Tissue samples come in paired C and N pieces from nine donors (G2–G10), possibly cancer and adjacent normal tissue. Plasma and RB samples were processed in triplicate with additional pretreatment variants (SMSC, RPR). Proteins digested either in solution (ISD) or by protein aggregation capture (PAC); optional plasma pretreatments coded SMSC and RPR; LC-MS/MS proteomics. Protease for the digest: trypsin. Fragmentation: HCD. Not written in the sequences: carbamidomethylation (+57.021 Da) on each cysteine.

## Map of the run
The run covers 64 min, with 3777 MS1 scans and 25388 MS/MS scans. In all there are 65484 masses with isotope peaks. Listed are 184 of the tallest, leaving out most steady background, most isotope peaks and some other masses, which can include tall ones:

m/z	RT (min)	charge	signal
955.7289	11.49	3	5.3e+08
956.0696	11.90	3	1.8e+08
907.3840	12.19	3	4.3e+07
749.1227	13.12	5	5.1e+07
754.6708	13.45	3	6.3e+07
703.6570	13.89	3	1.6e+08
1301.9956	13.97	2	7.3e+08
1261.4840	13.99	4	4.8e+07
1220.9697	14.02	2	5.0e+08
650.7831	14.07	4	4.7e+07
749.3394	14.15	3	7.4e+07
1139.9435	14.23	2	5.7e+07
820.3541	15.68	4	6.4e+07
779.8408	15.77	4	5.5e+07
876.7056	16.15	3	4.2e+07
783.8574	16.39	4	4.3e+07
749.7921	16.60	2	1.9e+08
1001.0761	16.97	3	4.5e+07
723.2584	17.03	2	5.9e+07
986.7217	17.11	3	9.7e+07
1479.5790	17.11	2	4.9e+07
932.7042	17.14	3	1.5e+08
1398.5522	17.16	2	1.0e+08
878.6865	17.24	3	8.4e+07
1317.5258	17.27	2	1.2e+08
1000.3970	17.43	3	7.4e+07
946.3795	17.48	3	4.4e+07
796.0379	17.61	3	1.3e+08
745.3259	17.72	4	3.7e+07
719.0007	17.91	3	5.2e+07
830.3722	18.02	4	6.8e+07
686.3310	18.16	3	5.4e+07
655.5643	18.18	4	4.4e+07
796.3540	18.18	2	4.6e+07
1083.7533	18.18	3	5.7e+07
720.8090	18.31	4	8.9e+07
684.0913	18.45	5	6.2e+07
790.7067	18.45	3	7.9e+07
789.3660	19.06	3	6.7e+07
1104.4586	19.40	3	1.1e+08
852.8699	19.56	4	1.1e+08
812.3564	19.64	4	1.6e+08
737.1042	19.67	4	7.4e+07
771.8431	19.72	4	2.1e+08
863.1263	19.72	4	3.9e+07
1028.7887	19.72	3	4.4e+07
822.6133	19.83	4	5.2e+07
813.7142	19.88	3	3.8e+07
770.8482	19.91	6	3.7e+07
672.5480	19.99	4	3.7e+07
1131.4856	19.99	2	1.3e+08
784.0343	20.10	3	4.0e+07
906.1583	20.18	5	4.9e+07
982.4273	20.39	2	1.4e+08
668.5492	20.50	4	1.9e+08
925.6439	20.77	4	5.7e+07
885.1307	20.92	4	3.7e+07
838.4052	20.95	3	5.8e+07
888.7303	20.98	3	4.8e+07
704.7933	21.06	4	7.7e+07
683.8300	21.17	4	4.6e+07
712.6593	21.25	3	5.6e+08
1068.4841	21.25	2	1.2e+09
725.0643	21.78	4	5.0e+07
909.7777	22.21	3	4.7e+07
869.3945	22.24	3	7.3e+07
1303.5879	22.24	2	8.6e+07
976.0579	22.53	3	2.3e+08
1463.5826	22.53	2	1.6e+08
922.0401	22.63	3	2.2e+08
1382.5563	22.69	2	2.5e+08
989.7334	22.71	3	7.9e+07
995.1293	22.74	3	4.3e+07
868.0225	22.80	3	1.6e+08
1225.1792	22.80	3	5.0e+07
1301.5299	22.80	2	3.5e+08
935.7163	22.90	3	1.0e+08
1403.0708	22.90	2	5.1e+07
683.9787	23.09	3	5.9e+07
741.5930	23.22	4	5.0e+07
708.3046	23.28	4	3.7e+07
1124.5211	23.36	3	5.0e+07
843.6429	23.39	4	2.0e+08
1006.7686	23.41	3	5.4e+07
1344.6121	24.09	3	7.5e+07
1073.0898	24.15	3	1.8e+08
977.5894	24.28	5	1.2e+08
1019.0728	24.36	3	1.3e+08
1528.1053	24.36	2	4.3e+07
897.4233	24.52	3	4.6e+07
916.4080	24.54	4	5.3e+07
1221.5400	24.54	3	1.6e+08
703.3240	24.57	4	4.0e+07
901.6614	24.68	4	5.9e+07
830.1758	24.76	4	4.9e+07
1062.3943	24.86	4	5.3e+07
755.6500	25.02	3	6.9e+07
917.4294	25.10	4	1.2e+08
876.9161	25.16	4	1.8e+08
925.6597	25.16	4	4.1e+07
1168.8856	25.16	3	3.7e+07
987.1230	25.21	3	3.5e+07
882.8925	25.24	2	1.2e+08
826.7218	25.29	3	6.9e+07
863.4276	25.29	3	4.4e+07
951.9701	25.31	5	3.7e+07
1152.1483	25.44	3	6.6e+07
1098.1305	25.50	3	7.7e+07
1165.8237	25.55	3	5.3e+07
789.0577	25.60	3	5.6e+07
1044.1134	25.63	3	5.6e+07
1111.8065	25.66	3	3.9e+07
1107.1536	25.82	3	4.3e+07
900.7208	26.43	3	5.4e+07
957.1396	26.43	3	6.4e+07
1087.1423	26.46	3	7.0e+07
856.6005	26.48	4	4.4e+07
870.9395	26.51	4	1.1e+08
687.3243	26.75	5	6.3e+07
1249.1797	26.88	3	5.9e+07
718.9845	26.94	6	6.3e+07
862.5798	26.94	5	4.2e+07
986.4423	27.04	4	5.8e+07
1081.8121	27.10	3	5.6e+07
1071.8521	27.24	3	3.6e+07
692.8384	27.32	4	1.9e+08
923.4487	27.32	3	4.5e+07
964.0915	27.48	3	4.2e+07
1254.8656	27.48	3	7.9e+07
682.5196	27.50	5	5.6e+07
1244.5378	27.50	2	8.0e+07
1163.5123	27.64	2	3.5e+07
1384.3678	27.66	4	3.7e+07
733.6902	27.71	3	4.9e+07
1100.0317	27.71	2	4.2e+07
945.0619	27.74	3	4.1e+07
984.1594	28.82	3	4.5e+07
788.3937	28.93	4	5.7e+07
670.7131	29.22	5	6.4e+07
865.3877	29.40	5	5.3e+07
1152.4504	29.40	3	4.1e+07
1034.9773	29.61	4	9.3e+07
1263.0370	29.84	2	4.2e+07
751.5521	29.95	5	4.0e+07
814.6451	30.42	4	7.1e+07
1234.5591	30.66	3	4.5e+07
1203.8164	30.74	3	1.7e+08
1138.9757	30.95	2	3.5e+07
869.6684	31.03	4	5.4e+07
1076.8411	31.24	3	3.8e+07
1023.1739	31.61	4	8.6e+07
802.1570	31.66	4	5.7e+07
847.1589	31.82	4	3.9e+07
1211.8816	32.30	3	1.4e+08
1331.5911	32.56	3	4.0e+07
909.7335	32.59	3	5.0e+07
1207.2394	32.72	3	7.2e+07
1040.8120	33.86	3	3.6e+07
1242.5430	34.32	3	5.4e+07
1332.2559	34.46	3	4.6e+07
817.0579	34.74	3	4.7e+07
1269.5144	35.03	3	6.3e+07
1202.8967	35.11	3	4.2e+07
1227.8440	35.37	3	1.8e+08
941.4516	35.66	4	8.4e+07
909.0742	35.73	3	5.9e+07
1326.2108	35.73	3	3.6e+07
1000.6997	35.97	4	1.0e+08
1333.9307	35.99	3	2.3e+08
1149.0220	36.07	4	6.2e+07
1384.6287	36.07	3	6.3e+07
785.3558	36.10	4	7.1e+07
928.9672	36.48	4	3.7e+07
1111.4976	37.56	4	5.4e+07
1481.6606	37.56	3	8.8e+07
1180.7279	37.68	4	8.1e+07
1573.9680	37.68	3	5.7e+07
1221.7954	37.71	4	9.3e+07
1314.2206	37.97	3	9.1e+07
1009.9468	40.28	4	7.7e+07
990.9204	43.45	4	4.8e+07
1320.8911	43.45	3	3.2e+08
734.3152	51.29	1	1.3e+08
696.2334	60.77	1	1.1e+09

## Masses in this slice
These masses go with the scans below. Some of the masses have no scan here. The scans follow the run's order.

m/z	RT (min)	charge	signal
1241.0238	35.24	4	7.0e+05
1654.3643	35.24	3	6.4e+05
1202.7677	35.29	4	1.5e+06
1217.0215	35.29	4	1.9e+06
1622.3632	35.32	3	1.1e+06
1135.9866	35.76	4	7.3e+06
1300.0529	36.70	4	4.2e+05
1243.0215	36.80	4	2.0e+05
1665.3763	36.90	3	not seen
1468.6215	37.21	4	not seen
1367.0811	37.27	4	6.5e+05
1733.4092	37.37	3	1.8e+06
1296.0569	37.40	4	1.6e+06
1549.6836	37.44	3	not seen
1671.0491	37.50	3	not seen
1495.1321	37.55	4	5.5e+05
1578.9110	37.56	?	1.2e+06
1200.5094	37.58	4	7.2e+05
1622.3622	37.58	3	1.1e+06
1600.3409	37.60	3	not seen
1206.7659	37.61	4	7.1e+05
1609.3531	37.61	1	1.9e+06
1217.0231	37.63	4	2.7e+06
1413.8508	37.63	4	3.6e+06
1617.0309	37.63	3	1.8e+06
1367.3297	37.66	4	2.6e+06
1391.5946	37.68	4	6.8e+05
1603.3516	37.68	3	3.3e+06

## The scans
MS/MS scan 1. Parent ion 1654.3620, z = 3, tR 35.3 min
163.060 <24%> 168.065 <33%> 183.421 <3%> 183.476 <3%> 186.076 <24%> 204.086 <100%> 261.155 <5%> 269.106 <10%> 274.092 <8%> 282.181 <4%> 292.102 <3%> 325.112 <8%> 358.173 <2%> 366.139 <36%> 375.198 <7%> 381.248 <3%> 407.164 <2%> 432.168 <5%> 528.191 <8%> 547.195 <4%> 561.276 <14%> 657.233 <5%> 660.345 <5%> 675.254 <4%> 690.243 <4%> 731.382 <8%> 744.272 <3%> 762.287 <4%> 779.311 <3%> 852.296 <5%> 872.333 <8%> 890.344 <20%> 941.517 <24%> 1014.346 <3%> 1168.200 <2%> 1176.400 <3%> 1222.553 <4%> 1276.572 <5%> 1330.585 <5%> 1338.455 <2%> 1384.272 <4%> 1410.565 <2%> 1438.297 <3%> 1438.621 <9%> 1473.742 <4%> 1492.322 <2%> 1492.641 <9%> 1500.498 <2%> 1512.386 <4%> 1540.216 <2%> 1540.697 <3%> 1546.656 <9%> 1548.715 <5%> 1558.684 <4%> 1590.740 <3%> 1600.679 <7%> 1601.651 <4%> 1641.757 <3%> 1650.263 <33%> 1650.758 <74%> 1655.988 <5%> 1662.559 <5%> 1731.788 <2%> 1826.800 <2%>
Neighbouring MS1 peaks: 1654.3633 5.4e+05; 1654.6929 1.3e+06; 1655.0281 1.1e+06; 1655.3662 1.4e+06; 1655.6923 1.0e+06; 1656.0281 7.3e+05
Interpreted peaks:
ion	m/z
y3 +GGK	261.16
y4 +N	375.20
y5 +W	561.28
y6 +V	660.35
y7 +A	731.38
y9 +PI	941.52
y14	1473.74
b2 +MH	269.11
b3 +Y	432.17
b4 +D	547.20
b5 +Q	675.25
b6 +S	762.29
b7 +Q	890.34
b11	1410.57
y4-NH3	358.17
b6-H2O	744.27
b7-H2O	872.33
oxonium HexNAc-2H2O	168.07
oxonium HexNAc-H2O	186.08
oxonium HexNAc	204.09
oxonium HexHexNAc	366.14
oxonium Hex2HexNAc	528.19
Y2+++	1168.20
Y0++	1548.72
Y1++	1650.26
int(PIA)	282.18
int(VPIA)	381.25
Y1++ iso1	1650.76
Sequence: MHYDQSQPPYYNVTAM[Oxidation]NVPIAVWNGGK plus an N-glycan near 1865 Da; its composition is open
Reliability: probable

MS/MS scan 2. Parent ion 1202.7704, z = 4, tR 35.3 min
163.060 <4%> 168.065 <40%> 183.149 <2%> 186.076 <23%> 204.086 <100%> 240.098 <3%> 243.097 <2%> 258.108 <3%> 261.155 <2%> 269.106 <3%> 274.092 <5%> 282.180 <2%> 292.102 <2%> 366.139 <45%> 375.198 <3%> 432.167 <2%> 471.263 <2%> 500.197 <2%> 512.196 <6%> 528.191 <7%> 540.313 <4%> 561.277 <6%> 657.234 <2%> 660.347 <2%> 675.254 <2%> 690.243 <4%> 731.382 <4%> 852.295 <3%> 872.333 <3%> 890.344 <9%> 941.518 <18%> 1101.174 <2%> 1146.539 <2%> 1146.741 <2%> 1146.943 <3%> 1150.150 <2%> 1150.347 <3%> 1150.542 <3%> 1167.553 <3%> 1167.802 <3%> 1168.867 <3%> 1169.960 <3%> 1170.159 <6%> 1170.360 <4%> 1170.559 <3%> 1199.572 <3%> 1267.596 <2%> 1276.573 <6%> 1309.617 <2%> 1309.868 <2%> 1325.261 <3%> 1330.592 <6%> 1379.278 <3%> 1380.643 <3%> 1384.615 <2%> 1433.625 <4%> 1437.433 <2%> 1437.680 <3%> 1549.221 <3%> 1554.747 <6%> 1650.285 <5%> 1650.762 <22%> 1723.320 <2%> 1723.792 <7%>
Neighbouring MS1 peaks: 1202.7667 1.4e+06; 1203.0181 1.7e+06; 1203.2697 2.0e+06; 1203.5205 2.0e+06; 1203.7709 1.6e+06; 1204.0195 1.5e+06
Interpreted peaks: -
Sequence: no peptide assigned

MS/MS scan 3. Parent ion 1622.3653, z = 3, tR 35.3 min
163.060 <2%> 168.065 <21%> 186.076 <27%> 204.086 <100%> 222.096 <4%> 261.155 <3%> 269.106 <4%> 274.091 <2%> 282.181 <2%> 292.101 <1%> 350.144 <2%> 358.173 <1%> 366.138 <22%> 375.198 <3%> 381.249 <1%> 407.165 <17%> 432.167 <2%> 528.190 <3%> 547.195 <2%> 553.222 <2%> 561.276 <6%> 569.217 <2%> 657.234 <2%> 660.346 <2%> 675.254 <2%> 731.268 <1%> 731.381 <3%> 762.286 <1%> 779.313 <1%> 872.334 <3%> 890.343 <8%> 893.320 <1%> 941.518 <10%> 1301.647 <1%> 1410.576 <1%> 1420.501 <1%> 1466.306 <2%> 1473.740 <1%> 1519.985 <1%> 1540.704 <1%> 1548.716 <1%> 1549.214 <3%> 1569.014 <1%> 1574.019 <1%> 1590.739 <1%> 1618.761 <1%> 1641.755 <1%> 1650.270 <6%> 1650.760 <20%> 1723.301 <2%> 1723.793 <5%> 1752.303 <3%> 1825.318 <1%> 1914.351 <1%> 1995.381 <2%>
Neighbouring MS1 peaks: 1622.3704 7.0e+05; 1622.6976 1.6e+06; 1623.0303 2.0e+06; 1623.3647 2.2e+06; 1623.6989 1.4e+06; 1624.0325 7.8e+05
Interpreted peaks:
ion	m/z
y3 +GGK	261.16
y4 +N	375.20
y5 +W	561.28
y6 +V	660.35
y7 +A	731.38
y9 +PI	941.52
y14	1473.74
b2 +MH	269.11
b3 +Y	432.17
b4 +D	547.20
b5 +Q	675.25
b6 +S	762.29
b7 +Q	890.34
b11	1410.58
y4-NH3	358.17
b7-H2O	872.33
oxonium HexNAc-2H2O	168.07
oxonium HexNAc-H2O	186.08
oxonium HexNAc	204.09
oxonium HexHexNAc	366.14
oxonium Hex2HexNAc	528.19
Y0++	1548.72
Y1++	1650.27
int(PIA)	282.18
int(VPIA)	381.25
Y0++ iso1	1549.21
Y1++ iso1	1650.76
Sequence: MHYDQSQPPYYNVTAM[Oxidation]NVPIAVWNGGK with an N-glycan of about 1769 Da, composition not settled
Reliability: probable

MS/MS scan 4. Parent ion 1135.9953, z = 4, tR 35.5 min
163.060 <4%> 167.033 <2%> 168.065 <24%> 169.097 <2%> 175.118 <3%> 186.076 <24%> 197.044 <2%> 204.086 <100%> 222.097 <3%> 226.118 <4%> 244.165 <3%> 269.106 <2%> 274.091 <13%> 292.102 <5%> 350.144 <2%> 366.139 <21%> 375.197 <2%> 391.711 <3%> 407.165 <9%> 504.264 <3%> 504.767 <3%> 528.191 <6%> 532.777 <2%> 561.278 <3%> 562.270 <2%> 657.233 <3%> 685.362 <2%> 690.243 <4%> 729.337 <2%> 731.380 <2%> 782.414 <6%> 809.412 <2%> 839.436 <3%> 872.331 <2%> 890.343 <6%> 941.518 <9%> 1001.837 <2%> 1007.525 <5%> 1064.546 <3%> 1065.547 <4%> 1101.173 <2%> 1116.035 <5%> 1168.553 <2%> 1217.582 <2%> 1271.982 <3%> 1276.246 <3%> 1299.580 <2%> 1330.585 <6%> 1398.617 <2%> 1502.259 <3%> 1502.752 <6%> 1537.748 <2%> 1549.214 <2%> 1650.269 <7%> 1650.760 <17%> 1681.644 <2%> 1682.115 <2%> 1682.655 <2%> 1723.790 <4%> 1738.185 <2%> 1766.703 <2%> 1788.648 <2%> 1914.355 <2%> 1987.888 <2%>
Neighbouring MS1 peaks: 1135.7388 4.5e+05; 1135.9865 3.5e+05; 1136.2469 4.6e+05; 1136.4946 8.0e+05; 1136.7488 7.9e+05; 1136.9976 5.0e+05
Interpreted peaks: -
Sequence: unidentified

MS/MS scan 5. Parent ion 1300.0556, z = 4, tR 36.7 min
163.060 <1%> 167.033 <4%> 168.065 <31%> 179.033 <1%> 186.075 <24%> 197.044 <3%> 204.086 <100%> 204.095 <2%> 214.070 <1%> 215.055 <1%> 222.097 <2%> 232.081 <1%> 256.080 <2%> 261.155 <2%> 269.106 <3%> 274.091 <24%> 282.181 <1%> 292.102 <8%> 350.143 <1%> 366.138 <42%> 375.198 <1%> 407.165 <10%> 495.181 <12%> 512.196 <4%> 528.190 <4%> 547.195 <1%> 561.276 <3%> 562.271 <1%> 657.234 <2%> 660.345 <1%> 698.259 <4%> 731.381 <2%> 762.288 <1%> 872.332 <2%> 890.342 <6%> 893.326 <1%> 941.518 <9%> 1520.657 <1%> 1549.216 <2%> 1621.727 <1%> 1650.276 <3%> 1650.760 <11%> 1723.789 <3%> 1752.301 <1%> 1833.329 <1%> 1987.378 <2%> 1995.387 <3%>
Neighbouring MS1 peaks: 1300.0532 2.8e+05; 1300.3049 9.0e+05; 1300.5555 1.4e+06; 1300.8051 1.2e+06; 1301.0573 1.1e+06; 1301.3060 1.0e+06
Interpreted peaks: -
Sequence: not identified

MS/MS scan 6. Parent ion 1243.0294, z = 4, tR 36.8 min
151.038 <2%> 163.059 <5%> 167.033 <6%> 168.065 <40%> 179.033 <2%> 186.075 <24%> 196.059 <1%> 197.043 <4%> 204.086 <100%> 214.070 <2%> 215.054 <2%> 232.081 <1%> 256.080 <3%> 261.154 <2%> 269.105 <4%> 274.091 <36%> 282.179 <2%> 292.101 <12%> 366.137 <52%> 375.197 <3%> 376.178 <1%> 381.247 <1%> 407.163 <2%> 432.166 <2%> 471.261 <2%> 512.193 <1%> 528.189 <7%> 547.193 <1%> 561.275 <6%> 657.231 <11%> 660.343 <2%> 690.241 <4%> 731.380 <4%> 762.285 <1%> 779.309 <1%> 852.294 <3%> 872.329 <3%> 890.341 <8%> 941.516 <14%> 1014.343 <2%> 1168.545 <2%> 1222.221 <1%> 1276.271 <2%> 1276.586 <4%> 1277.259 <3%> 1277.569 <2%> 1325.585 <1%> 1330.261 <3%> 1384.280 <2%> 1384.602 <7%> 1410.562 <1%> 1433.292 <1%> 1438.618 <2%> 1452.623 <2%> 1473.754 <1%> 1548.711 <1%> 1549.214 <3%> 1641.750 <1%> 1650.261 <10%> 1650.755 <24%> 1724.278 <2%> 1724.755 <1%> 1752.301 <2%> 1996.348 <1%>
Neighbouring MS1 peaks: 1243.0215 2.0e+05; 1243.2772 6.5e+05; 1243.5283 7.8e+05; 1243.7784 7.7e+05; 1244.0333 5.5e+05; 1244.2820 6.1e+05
Interpreted peaks:
ion	m/z
y3 +GGK	261.15
y4 +N	375.20
y5 +W	561.28
y6 +V	660.34
y7 +A	731.38
y9 +PI	941.52
y9++	471.26
y14	1473.75
b2 +MH	269.11
b3 +Y	432.17
b4 +D	547.19
b6 +QS	762.29
b7 +Q	890.34
b11	1410.56
b7-H2O	872.33
oxonium HexNAc-2H2O	168.07
oxonium HexNAc-H2O	186.08
oxonium HexNAc	204.09
oxonium NeuAc-H2O	274.09
oxonium NeuAc	292.10
oxonium HexHexNAc	366.14
oxonium Hex2HexNAc	528.19
oxonium HexHexNAcNeuAc	657.23
Y3+++	1222.22
Y0++	1548.71
Y1++	1650.26
int(PIA)	282.18
int(VPIA)	381.25
Y0++ iso1	1549.21
Y1++ iso1	1650.76
Sequence: MHYDQSQPPYYNVTAM[Oxidation]NVPIAVWNGGK plus an N-glycan near 1873 Da; its composition is open
Reliability: probable

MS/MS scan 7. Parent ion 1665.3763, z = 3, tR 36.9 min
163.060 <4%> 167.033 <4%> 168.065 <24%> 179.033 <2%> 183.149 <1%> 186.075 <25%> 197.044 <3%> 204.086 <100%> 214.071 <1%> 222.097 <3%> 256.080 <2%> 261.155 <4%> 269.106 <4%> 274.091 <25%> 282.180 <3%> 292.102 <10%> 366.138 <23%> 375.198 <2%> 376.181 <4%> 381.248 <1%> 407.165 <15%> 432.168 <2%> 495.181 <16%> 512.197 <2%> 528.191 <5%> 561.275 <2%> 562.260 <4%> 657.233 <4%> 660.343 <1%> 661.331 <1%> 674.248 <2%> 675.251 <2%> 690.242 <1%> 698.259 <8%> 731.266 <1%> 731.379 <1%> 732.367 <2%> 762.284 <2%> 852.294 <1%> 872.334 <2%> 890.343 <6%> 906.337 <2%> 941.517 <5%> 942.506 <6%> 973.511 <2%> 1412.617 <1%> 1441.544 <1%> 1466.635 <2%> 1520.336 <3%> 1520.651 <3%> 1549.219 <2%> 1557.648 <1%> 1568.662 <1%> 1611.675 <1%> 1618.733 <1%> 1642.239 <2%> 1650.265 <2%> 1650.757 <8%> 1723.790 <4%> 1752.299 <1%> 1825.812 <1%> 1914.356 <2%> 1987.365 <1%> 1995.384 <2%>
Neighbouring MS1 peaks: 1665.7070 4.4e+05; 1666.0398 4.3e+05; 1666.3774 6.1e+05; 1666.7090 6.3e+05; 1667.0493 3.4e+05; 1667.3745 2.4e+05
Interpreted peaks: -
Sequence: unidentified

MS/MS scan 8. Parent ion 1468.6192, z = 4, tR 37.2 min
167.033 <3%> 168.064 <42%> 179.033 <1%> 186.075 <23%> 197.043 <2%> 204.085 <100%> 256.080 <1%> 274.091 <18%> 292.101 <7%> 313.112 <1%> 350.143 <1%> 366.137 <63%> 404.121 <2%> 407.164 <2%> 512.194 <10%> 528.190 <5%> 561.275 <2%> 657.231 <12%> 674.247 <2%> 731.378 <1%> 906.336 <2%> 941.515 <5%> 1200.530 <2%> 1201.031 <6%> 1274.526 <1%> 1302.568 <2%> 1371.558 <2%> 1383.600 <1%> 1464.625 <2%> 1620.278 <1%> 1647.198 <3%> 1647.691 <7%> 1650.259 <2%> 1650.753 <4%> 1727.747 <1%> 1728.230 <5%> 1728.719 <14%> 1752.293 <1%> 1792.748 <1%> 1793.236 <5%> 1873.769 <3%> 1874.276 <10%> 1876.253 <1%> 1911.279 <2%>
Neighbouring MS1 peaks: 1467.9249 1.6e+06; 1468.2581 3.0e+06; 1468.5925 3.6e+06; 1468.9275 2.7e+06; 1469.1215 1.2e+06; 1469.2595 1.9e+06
Interpreted peaks: -
Sequence: no reliable match

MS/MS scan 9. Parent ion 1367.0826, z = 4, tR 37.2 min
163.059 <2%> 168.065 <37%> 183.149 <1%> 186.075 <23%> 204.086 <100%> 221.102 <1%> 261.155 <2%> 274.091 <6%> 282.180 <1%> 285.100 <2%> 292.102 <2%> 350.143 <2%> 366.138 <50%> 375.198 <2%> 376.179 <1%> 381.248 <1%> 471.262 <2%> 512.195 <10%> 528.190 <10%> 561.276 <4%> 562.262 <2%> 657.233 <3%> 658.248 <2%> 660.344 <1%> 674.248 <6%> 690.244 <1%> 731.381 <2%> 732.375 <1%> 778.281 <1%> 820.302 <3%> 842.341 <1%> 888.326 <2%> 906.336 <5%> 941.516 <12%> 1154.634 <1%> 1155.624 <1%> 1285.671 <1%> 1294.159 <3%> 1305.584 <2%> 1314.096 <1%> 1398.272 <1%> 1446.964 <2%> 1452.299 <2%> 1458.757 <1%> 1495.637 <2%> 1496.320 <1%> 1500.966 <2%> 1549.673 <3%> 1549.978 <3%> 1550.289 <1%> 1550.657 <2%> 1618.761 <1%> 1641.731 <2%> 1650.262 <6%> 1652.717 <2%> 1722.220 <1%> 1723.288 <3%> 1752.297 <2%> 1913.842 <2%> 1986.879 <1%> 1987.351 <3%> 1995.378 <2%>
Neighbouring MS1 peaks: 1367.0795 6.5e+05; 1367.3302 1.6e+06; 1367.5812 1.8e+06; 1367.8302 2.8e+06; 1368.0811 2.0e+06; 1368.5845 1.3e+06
Interpreted peaks:
ion	m/z
y3 +GGK	261.16
y4 +N	375.20
y5 +W	561.28
y6 +V	660.34
y7 +A	731.38
y9 +PI	941.52
y9++	471.26
y11 +NV	1154.63
y12 +M	1285.67
b2 +M[Oxidation]H	285.10
b6	778.28
b7 +Q	906.34
b2-CH4SO	221.10
b7-CH4SO	842.34
b7-H2O	888.33
oxonium HexNAc-2H2O	168.07
oxonium HexNAc-H2O	186.08
oxonium HexNAc	204.09
oxonium NeuAc-H2O	274.09
oxonium NeuAc	292.10
oxonium HexHexNAc	366.14
oxonium HexHexNAcFuc	512.20
oxonium Hex2HexNAc	528.19
oxonium HexHexNAcNeuAc	657.23
Y1++	1650.26
Y1+Fuc++	1723.29
Y4++	1913.84
int(PIA)	282.18
int(VPIA)	381.25
Sequence: M[Oxidation]HYDQSQPPYYNVTAMNVPIAVWNGGK, glycosylated (about 2368 Da of glycan, composition uncertain), taking the precursor as the M+1 isotope peak
Reliability: probable

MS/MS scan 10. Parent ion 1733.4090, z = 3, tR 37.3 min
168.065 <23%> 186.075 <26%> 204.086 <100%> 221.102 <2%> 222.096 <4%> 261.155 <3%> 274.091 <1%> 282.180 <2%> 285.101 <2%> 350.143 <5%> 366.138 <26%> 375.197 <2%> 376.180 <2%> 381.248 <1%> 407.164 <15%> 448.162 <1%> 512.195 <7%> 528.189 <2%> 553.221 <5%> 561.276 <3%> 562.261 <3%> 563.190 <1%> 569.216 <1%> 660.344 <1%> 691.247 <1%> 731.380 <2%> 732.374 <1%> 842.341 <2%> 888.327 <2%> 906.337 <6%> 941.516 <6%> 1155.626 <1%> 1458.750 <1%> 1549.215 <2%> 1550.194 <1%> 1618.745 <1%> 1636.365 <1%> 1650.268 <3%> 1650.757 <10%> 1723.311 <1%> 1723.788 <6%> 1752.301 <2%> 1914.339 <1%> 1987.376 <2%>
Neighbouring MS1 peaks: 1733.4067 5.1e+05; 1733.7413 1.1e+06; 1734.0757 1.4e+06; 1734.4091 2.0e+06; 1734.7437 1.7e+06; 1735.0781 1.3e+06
Interpreted peaks: -
Sequence: unassigned

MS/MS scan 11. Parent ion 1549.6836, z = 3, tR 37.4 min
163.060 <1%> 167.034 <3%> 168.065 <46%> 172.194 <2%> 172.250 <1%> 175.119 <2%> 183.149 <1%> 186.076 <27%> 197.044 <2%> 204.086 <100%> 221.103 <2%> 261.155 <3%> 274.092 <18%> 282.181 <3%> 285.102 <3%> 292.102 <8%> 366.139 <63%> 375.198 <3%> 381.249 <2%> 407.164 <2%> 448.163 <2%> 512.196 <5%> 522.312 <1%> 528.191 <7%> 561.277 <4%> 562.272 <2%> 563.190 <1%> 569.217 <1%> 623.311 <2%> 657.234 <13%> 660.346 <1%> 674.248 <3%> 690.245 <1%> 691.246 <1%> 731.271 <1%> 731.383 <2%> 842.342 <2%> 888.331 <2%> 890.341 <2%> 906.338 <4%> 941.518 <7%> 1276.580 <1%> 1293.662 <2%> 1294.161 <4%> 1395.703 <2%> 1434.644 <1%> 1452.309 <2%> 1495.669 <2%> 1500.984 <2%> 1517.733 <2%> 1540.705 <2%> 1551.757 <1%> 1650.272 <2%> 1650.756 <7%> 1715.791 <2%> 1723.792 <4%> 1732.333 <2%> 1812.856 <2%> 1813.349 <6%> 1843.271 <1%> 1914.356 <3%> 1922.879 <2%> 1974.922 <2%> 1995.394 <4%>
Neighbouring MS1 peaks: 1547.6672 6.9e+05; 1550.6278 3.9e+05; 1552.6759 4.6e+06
Interpreted peaks: -
Sequence: unidentified

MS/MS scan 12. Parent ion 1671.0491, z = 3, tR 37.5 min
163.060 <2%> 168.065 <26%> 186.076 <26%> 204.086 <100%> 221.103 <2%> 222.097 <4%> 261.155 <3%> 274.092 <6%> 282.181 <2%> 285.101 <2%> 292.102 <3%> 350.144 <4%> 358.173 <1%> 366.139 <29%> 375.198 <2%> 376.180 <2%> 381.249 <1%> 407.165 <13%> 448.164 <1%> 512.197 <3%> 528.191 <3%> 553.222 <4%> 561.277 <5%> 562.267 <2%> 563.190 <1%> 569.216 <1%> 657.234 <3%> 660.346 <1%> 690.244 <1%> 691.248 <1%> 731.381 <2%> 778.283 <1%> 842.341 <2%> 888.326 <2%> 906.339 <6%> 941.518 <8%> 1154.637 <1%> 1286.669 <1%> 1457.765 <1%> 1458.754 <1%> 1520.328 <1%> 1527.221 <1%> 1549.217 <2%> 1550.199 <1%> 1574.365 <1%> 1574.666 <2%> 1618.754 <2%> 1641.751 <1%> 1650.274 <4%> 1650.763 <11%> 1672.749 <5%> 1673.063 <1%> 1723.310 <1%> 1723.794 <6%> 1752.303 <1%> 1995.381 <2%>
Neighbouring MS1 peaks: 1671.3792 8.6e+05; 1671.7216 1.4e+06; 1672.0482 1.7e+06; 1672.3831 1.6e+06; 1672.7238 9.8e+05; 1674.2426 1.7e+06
Interpreted peaks: -
Sequence: none found

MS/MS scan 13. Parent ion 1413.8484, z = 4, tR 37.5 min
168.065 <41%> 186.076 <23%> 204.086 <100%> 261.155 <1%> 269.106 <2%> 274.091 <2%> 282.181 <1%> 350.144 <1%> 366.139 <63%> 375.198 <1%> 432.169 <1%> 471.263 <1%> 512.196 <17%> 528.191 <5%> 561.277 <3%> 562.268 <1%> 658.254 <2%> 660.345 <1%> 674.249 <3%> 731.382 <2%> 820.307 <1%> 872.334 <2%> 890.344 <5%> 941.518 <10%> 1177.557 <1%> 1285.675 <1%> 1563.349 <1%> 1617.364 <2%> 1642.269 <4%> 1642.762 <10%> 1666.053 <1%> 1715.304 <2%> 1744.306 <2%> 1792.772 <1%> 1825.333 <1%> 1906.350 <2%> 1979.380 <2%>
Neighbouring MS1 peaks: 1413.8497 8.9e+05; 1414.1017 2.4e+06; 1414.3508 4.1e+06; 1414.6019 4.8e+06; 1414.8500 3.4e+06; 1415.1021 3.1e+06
Interpreted peaks: -
Sequence: not identified

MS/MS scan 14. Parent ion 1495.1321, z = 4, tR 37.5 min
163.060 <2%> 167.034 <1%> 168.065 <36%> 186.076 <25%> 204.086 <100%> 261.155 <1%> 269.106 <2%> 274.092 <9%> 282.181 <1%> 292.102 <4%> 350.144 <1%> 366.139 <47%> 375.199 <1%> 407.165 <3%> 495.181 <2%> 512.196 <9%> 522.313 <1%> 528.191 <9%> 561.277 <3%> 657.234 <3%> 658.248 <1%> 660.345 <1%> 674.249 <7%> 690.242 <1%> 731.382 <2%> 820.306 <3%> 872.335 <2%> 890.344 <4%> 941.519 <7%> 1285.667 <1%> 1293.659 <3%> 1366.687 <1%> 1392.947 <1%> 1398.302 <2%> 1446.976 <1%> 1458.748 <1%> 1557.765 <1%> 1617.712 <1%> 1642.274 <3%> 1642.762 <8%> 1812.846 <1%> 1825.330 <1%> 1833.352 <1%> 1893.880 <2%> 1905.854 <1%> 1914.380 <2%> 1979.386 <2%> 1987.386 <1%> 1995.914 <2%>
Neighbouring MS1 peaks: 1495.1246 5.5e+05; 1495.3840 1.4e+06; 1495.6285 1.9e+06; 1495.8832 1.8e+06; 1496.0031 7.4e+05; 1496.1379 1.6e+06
Interpreted peaks:
ion	m/z
y3 +GGK	261.16
y4 +N	375.20
y5 +W	561.28
y6 +V	660.35
y7 +A	731.38
y9 +PI	941.52
y12 +MNV	1285.67
b2 +MH	269.11
b7	890.34
b7-H2O	872.34
oxonium HexNAc-2H2O	168.07
oxonium HexNAc-H2O	186.08
oxonium HexNAc	204.09
oxonium NeuAc-H2O	274.09
oxonium NeuAc	292.10
oxonium HexHexNAc	366.14
oxonium HexHexNAcFuc	512.20
oxonium Hex2HexNAc	528.19
oxonium HexHexNAcNeuAc	657.23
Y1++	1642.27
Y4++	1905.85
int(PIA)	282.18
Y1++ iso1	1642.76
Sequence: MHYDQSQPPYYNVTAMNVPIAVWNGGK, glycosylated (about 2895 Da of glycan, composition uncertain), taking the precursor as the M+2 isotope peak
Reliability: probable

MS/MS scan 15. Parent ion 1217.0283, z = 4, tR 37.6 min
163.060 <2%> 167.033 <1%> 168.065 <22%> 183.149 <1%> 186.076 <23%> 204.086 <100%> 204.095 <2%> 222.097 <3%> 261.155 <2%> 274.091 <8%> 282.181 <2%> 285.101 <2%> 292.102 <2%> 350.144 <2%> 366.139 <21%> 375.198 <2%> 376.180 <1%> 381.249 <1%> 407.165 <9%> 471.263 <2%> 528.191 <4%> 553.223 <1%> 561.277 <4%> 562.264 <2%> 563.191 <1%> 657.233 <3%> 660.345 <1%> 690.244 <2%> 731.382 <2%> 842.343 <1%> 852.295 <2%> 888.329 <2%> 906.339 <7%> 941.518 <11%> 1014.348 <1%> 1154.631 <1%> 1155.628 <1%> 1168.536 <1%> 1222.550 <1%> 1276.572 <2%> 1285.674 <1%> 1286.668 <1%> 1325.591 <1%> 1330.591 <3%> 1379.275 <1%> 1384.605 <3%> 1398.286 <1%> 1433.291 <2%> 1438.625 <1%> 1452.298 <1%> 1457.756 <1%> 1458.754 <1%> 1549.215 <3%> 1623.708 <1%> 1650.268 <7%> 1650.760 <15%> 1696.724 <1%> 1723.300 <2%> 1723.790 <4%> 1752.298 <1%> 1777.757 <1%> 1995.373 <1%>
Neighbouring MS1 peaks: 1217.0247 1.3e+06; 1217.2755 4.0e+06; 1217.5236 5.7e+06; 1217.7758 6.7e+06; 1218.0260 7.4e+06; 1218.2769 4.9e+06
Interpreted peaks:
ion	m/z
y3 +GGK	261.16
y4 +N	375.20
y5 +W	561.28
y6 +V	660.35
y7 +A	731.38
y9 +PI	941.52
y9++	471.26
y11 +NV	1154.63
y12 +M	1285.67
y14 +TA	1457.76
b2 +M[Oxidation]H	285.10
b4 +YD	563.19
b7 +QSQ	906.34
b7-CH4SO	842.34
b7-H2O	888.33
oxonium HexNAc-2H2O	168.07
oxonium HexNAc-H2O	186.08
oxonium HexNAc	204.09
oxonium HexHexNAc	366.14
oxonium Hex2HexNAc	528.19
Y1++	1650.27
Y1+Fuc++	1723.30
int(PIA)	282.18
int(VPIA)	381.25
y11 iso1	1155.63
y12 iso1	1286.67
y14 iso1	1458.75
Y1++ iso1	1650.76
Y1+Fuc++ iso1	1723.79
Sequence: M[Oxidation]HYDQSQPPYYNVTAMNVPIAVWNGGK carrying about 1769 Da of N-glycan of unsettled composition
Reliability: probable

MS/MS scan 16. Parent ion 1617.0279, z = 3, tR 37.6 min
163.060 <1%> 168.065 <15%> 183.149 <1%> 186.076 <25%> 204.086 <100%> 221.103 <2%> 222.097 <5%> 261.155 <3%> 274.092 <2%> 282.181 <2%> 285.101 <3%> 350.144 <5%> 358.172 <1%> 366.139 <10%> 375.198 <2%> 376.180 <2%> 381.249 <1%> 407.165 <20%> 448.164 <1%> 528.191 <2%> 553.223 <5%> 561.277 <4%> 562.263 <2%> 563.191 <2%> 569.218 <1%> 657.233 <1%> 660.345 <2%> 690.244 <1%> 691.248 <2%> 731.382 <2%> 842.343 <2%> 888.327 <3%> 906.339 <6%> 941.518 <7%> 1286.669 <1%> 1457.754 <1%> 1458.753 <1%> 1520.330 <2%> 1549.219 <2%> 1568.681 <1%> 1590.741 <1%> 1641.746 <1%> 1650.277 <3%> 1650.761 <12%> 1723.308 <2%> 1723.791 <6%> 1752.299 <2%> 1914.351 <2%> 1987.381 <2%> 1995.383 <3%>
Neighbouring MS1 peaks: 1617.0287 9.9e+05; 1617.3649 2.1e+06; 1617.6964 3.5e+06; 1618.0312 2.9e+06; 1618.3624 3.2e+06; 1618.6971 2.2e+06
Interpreted peaks: -
Sequence: unassigned

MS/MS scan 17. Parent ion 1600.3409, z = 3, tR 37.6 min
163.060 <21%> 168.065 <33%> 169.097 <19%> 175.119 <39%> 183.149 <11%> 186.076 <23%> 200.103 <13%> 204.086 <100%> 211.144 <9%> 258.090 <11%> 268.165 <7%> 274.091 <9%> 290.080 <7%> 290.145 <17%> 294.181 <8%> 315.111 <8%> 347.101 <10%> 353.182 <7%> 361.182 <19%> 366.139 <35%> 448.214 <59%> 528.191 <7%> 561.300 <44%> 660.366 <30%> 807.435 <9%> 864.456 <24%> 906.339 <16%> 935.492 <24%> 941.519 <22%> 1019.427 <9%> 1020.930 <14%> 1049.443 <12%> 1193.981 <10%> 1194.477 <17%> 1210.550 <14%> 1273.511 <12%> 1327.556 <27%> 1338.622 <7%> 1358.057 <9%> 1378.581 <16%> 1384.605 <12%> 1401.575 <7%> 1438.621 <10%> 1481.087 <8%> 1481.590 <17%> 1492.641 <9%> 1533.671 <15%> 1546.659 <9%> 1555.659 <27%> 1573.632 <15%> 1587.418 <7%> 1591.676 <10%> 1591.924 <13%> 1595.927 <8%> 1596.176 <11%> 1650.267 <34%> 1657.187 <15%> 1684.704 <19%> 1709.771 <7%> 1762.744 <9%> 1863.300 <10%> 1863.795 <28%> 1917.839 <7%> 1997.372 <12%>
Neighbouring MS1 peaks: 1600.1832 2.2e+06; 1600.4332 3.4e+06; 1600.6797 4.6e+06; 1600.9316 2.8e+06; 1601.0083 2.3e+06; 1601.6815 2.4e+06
Interpreted peaks: -
Sequence: unidentified

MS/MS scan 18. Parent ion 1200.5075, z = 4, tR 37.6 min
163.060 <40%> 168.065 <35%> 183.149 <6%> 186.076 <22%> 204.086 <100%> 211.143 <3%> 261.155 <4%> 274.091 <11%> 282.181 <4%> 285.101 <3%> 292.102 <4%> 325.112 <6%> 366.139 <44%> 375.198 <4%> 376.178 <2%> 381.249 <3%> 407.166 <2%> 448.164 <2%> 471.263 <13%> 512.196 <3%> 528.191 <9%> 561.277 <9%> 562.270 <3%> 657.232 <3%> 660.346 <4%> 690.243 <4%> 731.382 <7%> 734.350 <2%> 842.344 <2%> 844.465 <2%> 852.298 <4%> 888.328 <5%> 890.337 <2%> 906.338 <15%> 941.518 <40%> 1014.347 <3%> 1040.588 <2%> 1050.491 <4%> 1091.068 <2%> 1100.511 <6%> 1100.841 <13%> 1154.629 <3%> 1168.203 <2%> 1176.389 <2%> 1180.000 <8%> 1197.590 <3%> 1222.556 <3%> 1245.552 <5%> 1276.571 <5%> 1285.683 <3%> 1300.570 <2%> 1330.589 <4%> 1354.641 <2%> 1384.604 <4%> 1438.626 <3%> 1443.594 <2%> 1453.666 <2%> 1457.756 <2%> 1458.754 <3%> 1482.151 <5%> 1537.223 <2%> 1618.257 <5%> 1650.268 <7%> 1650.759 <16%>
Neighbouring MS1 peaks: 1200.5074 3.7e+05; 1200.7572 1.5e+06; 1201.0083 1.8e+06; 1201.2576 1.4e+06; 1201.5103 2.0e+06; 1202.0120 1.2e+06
Interpreted peaks:
ion	m/z
y3 +GGK	261.16
y4 +N	375.20
y5 +W	561.28
y6 +V	660.35
y7 +A	731.38
y8 +I	844.47
y9 +P	941.52
y9++	471.26
y10 +V	1040.59
y11 +N	1154.63
y14 +TAM	1457.76
b2 +M[Oxidation]H	285.10
b3 +Y	448.16
b7	906.34
b7-CH4SO	842.34
b7-H2O	888.33
oxonium HexNAc-2H2O	168.07
oxonium HexNAc-H2O	186.08
oxonium HexNAc	204.09
oxonium HexHexNAc	366.14
oxonium Hex2HexNAc	528.19
Y1+++	1100.51
Y2+++	1168.20
Y1++	1650.27
int(PI-CO)	183.15
int(PI)	211.14
int(PIA)	282.18
int(VPIA)	381.25
int(PPYYNV)	734.35
Y1+++ iso1	1100.84
y14 iso1	1458.75
Y1++ iso1	1650.76
Sequence: M[Oxidation]HYDQSQPPYYNVTAMNVPIAVWNGGK with an N-glycan of about 1703 Da, composition not settled
Reliability: probable

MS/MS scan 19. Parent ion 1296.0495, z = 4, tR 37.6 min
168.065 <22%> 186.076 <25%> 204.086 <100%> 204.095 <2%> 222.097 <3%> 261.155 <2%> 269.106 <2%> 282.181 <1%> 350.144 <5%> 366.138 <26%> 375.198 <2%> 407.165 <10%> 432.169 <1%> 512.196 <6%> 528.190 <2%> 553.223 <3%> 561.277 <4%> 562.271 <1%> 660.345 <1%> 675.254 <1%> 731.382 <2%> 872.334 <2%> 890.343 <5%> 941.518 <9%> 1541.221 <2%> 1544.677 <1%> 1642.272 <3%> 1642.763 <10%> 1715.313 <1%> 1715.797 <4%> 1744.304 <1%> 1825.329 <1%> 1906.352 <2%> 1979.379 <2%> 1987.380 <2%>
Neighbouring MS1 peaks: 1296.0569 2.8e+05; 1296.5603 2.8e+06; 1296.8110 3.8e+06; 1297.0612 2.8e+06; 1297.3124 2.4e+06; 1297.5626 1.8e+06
Interpreted peaks: -
Sequence: unassigned

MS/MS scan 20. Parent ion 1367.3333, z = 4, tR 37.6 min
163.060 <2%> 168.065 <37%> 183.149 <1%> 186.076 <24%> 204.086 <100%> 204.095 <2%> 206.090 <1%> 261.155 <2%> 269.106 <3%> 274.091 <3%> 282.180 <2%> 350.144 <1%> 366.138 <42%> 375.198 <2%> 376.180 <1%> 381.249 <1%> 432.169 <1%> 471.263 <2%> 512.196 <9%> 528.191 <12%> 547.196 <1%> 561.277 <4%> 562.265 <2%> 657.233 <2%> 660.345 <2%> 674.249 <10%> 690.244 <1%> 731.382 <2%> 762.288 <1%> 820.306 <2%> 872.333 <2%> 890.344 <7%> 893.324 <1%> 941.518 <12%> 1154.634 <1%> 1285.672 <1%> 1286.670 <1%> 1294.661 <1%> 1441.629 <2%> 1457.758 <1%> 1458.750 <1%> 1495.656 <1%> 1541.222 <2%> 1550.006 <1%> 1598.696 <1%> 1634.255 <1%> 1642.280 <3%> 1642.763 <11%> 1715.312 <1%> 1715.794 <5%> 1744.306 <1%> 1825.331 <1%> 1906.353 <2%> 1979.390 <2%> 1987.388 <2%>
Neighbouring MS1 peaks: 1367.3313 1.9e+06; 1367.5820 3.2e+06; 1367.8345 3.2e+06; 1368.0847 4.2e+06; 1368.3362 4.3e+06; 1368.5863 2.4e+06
Interpreted peaks: -
Sequence: unknown

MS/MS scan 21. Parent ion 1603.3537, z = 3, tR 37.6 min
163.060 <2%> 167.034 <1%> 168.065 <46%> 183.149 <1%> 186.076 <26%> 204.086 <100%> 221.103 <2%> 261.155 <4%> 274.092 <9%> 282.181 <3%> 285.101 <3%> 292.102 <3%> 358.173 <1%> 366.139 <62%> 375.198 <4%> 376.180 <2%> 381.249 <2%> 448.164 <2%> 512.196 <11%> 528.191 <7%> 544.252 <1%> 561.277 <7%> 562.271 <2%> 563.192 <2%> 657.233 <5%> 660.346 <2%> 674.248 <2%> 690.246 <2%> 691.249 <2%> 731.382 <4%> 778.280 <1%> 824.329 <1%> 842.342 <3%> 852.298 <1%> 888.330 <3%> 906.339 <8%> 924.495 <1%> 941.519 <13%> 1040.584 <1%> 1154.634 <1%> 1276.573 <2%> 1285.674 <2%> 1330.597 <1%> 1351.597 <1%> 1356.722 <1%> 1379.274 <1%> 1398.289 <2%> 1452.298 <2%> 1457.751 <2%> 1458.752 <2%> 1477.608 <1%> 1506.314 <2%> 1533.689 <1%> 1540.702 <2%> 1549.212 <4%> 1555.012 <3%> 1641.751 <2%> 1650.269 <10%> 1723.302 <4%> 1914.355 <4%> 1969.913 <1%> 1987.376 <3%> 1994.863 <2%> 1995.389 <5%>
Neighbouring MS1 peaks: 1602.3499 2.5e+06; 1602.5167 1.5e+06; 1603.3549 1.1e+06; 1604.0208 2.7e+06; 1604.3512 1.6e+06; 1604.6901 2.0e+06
Interpreted peaks:
ion	m/z
y3 +GGK	261.16
y4 +N	375.20
y5 +W	561.28
y6 +V	660.35
y7 +A	731.38
y9 +PI	941.52
y10 +V	1040.58
y11 +N	1154.63
y12 +M	1285.67
y14 +TA	1457.75
b2 +M[Oxidation]H	285.10
b3 +Y	448.16
b4 +D	563.19
b5 +Q	691.25
b6 +S	778.28
b7 +Q	906.34
y4-NH3	358.17
y5-NH3	544.25
y9-NH3	924.50
b2-CH4SO	221.10
b7-CH4SO	842.34
b7-H2O	888.33
oxonium HexNAc-2H2O	168.07
oxonium HexNAc-H2O	186.08
oxonium HexNAc	204.09
oxonium HexHexNAc	366.14
oxonium HexHexNAcFuc	512.20
oxonium Hex2HexNAc	528.19
Y1++	1650.27
Y1+Fuc++	1723.30
Y5++	1994.86
int(PIA)	282.18
int(VPIA)	381.25
y14 iso1	1458.75
Sequence: M[Oxidation]HYDQSQPPYYNVTAMNVPIAVWNGGK plus an N-glycan near 1712 Da; its composition is open
Reliability: probable

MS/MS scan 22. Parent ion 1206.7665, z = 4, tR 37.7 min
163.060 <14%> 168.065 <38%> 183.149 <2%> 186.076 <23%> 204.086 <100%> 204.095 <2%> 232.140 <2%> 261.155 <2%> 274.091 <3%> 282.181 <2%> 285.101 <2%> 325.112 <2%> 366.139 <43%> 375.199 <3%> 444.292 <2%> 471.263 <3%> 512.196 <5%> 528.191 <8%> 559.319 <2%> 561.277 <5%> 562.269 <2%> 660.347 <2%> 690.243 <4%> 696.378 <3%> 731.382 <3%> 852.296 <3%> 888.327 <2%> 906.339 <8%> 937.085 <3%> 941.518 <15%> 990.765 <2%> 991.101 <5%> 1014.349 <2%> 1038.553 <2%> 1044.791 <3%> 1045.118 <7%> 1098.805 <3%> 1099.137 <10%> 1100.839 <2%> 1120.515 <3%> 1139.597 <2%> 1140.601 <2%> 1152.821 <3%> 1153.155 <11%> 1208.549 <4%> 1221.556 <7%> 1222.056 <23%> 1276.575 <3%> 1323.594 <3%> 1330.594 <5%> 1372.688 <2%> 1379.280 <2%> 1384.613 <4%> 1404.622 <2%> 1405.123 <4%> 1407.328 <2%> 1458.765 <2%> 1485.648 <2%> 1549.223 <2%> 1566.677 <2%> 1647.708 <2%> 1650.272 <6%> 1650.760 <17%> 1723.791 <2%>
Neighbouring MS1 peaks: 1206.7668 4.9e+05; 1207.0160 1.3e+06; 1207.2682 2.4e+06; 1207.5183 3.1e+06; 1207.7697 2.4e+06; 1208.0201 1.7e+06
Interpreted peaks: -
Sequence: unassigned

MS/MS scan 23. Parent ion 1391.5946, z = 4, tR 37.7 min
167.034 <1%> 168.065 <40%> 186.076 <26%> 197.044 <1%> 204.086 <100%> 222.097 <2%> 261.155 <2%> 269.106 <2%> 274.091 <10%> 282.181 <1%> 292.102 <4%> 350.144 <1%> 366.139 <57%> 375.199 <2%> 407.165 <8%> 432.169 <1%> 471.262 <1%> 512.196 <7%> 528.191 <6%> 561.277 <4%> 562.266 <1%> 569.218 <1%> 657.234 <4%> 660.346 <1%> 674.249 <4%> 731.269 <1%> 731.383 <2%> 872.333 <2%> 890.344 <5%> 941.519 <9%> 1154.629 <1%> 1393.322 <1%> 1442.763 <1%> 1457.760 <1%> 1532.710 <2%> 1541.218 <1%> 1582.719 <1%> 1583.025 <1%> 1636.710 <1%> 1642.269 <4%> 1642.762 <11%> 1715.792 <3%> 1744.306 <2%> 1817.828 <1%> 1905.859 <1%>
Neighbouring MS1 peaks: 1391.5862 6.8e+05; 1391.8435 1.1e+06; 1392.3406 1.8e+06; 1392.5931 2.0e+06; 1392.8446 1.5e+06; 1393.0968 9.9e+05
Interpreted peaks:
ion	m/z
y3 +GGK	261.16
y4 +N	375.20
y5 +W	561.28
y6 +V	660.35
y7 +A	731.38
y9 +PI	941.52
y9++	471.26
y11 +NV	1154.63
y14 +TAM	1457.76
b2 +MH	269.11
b3 +Y	432.17
b7	890.34
b7-H2O	872.33
oxonium HexNAc-2H2O	168.07
oxonium HexNAc-H2O	186.08
oxonium HexNAc	204.09
oxonium HexHexNAc	366.14
oxonium HexHexNAcFuc	512.20
oxonium Hex2HexNAc	528.19
Y1++	1642.27
Y4++	1905.86
int(PIA)	282.18
Y1++ iso1	1642.76
Sequence: MHYDQSQPPYYNVTAMNVPIAVWNGGK carrying about 2483 Da of N-glycan of unsettled composition
Reliability: probable

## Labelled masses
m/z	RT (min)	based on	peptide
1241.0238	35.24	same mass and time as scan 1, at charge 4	MHYDQSQPPYYNVTAM[Oxidation]NVPIAVWNGGK carrying about 1865 Da of N-glycan of unsettled composition
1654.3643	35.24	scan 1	MHYDQSQPPYYNVTAM[Oxidation]NVPIAVWNGGK with an N-glycan of about 1865 Da, composition not settled
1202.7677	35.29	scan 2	unlabelled
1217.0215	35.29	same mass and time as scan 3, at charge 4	MHYDQSQPPYYNVTAM[Oxidation]NVPIAVWNGGK with an N-glycan of about 1769 Da, composition not settled
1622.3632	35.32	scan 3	MHYDQSQPPYYNVTAM[Oxidation]NVPIAVWNGGK with an N-glycan of about 1769 Da, composition not settled
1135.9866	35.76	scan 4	unlabelled
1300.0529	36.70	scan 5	unlabelled
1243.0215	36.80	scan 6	MHYDQSQPPYYNVTAM[Oxidation]NVPIAVWNGGK with an N-glycan of about 1873 Da, composition not settled
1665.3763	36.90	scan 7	unlabelled
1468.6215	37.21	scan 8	unlabelled
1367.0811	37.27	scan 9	M[Oxidation]HYDQSQPPYYNVTAMNVPIAVWNGGK carrying about 2368 Da of N-glycan of unsettled composition, taking the precursor as the M+1 isotope peak
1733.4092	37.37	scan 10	unlabelled
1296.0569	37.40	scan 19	unlabelled
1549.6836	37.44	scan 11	unlabelled
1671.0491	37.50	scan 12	unlabelled
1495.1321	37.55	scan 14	MHYDQSQPPYYNVTAMNVPIAVWNGGK, glycosylated (about 2895 Da of glycan, composition uncertain), taking the precursor as the M+2 isotope peak
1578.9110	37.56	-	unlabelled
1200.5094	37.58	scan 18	M[Oxidation]HYDQSQPPYYNVTAMNVPIAVWNGGK, glycosylated (about 1703 Da of glycan, composition uncertain)
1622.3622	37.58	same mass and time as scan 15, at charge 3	M[Oxidation]HYDQSQPPYYNVTAMNVPIAVWNGGK plus an N-glycan near 1769 Da; its composition is open
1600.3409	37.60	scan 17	unlabelled
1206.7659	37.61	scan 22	unlabelled
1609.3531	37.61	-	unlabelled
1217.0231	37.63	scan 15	M[Oxidation]HYDQSQPPYYNVTAMNVPIAVWNGGK with an N-glycan of about 1769 Da, composition not settled
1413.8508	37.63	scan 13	unlabelled
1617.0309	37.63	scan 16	unlabelled
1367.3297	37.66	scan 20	unlabelled
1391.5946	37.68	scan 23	MHYDQSQPPYYNVTAMNVPIAVWNGGK, glycosylated (about 2483 Da of glycan, composition uncertain)
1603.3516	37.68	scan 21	M[Oxidation]HYDQSQPPYYNVTAMNVPIAVWNGGK carrying about 1712 Da of N-glycan of unsettled composition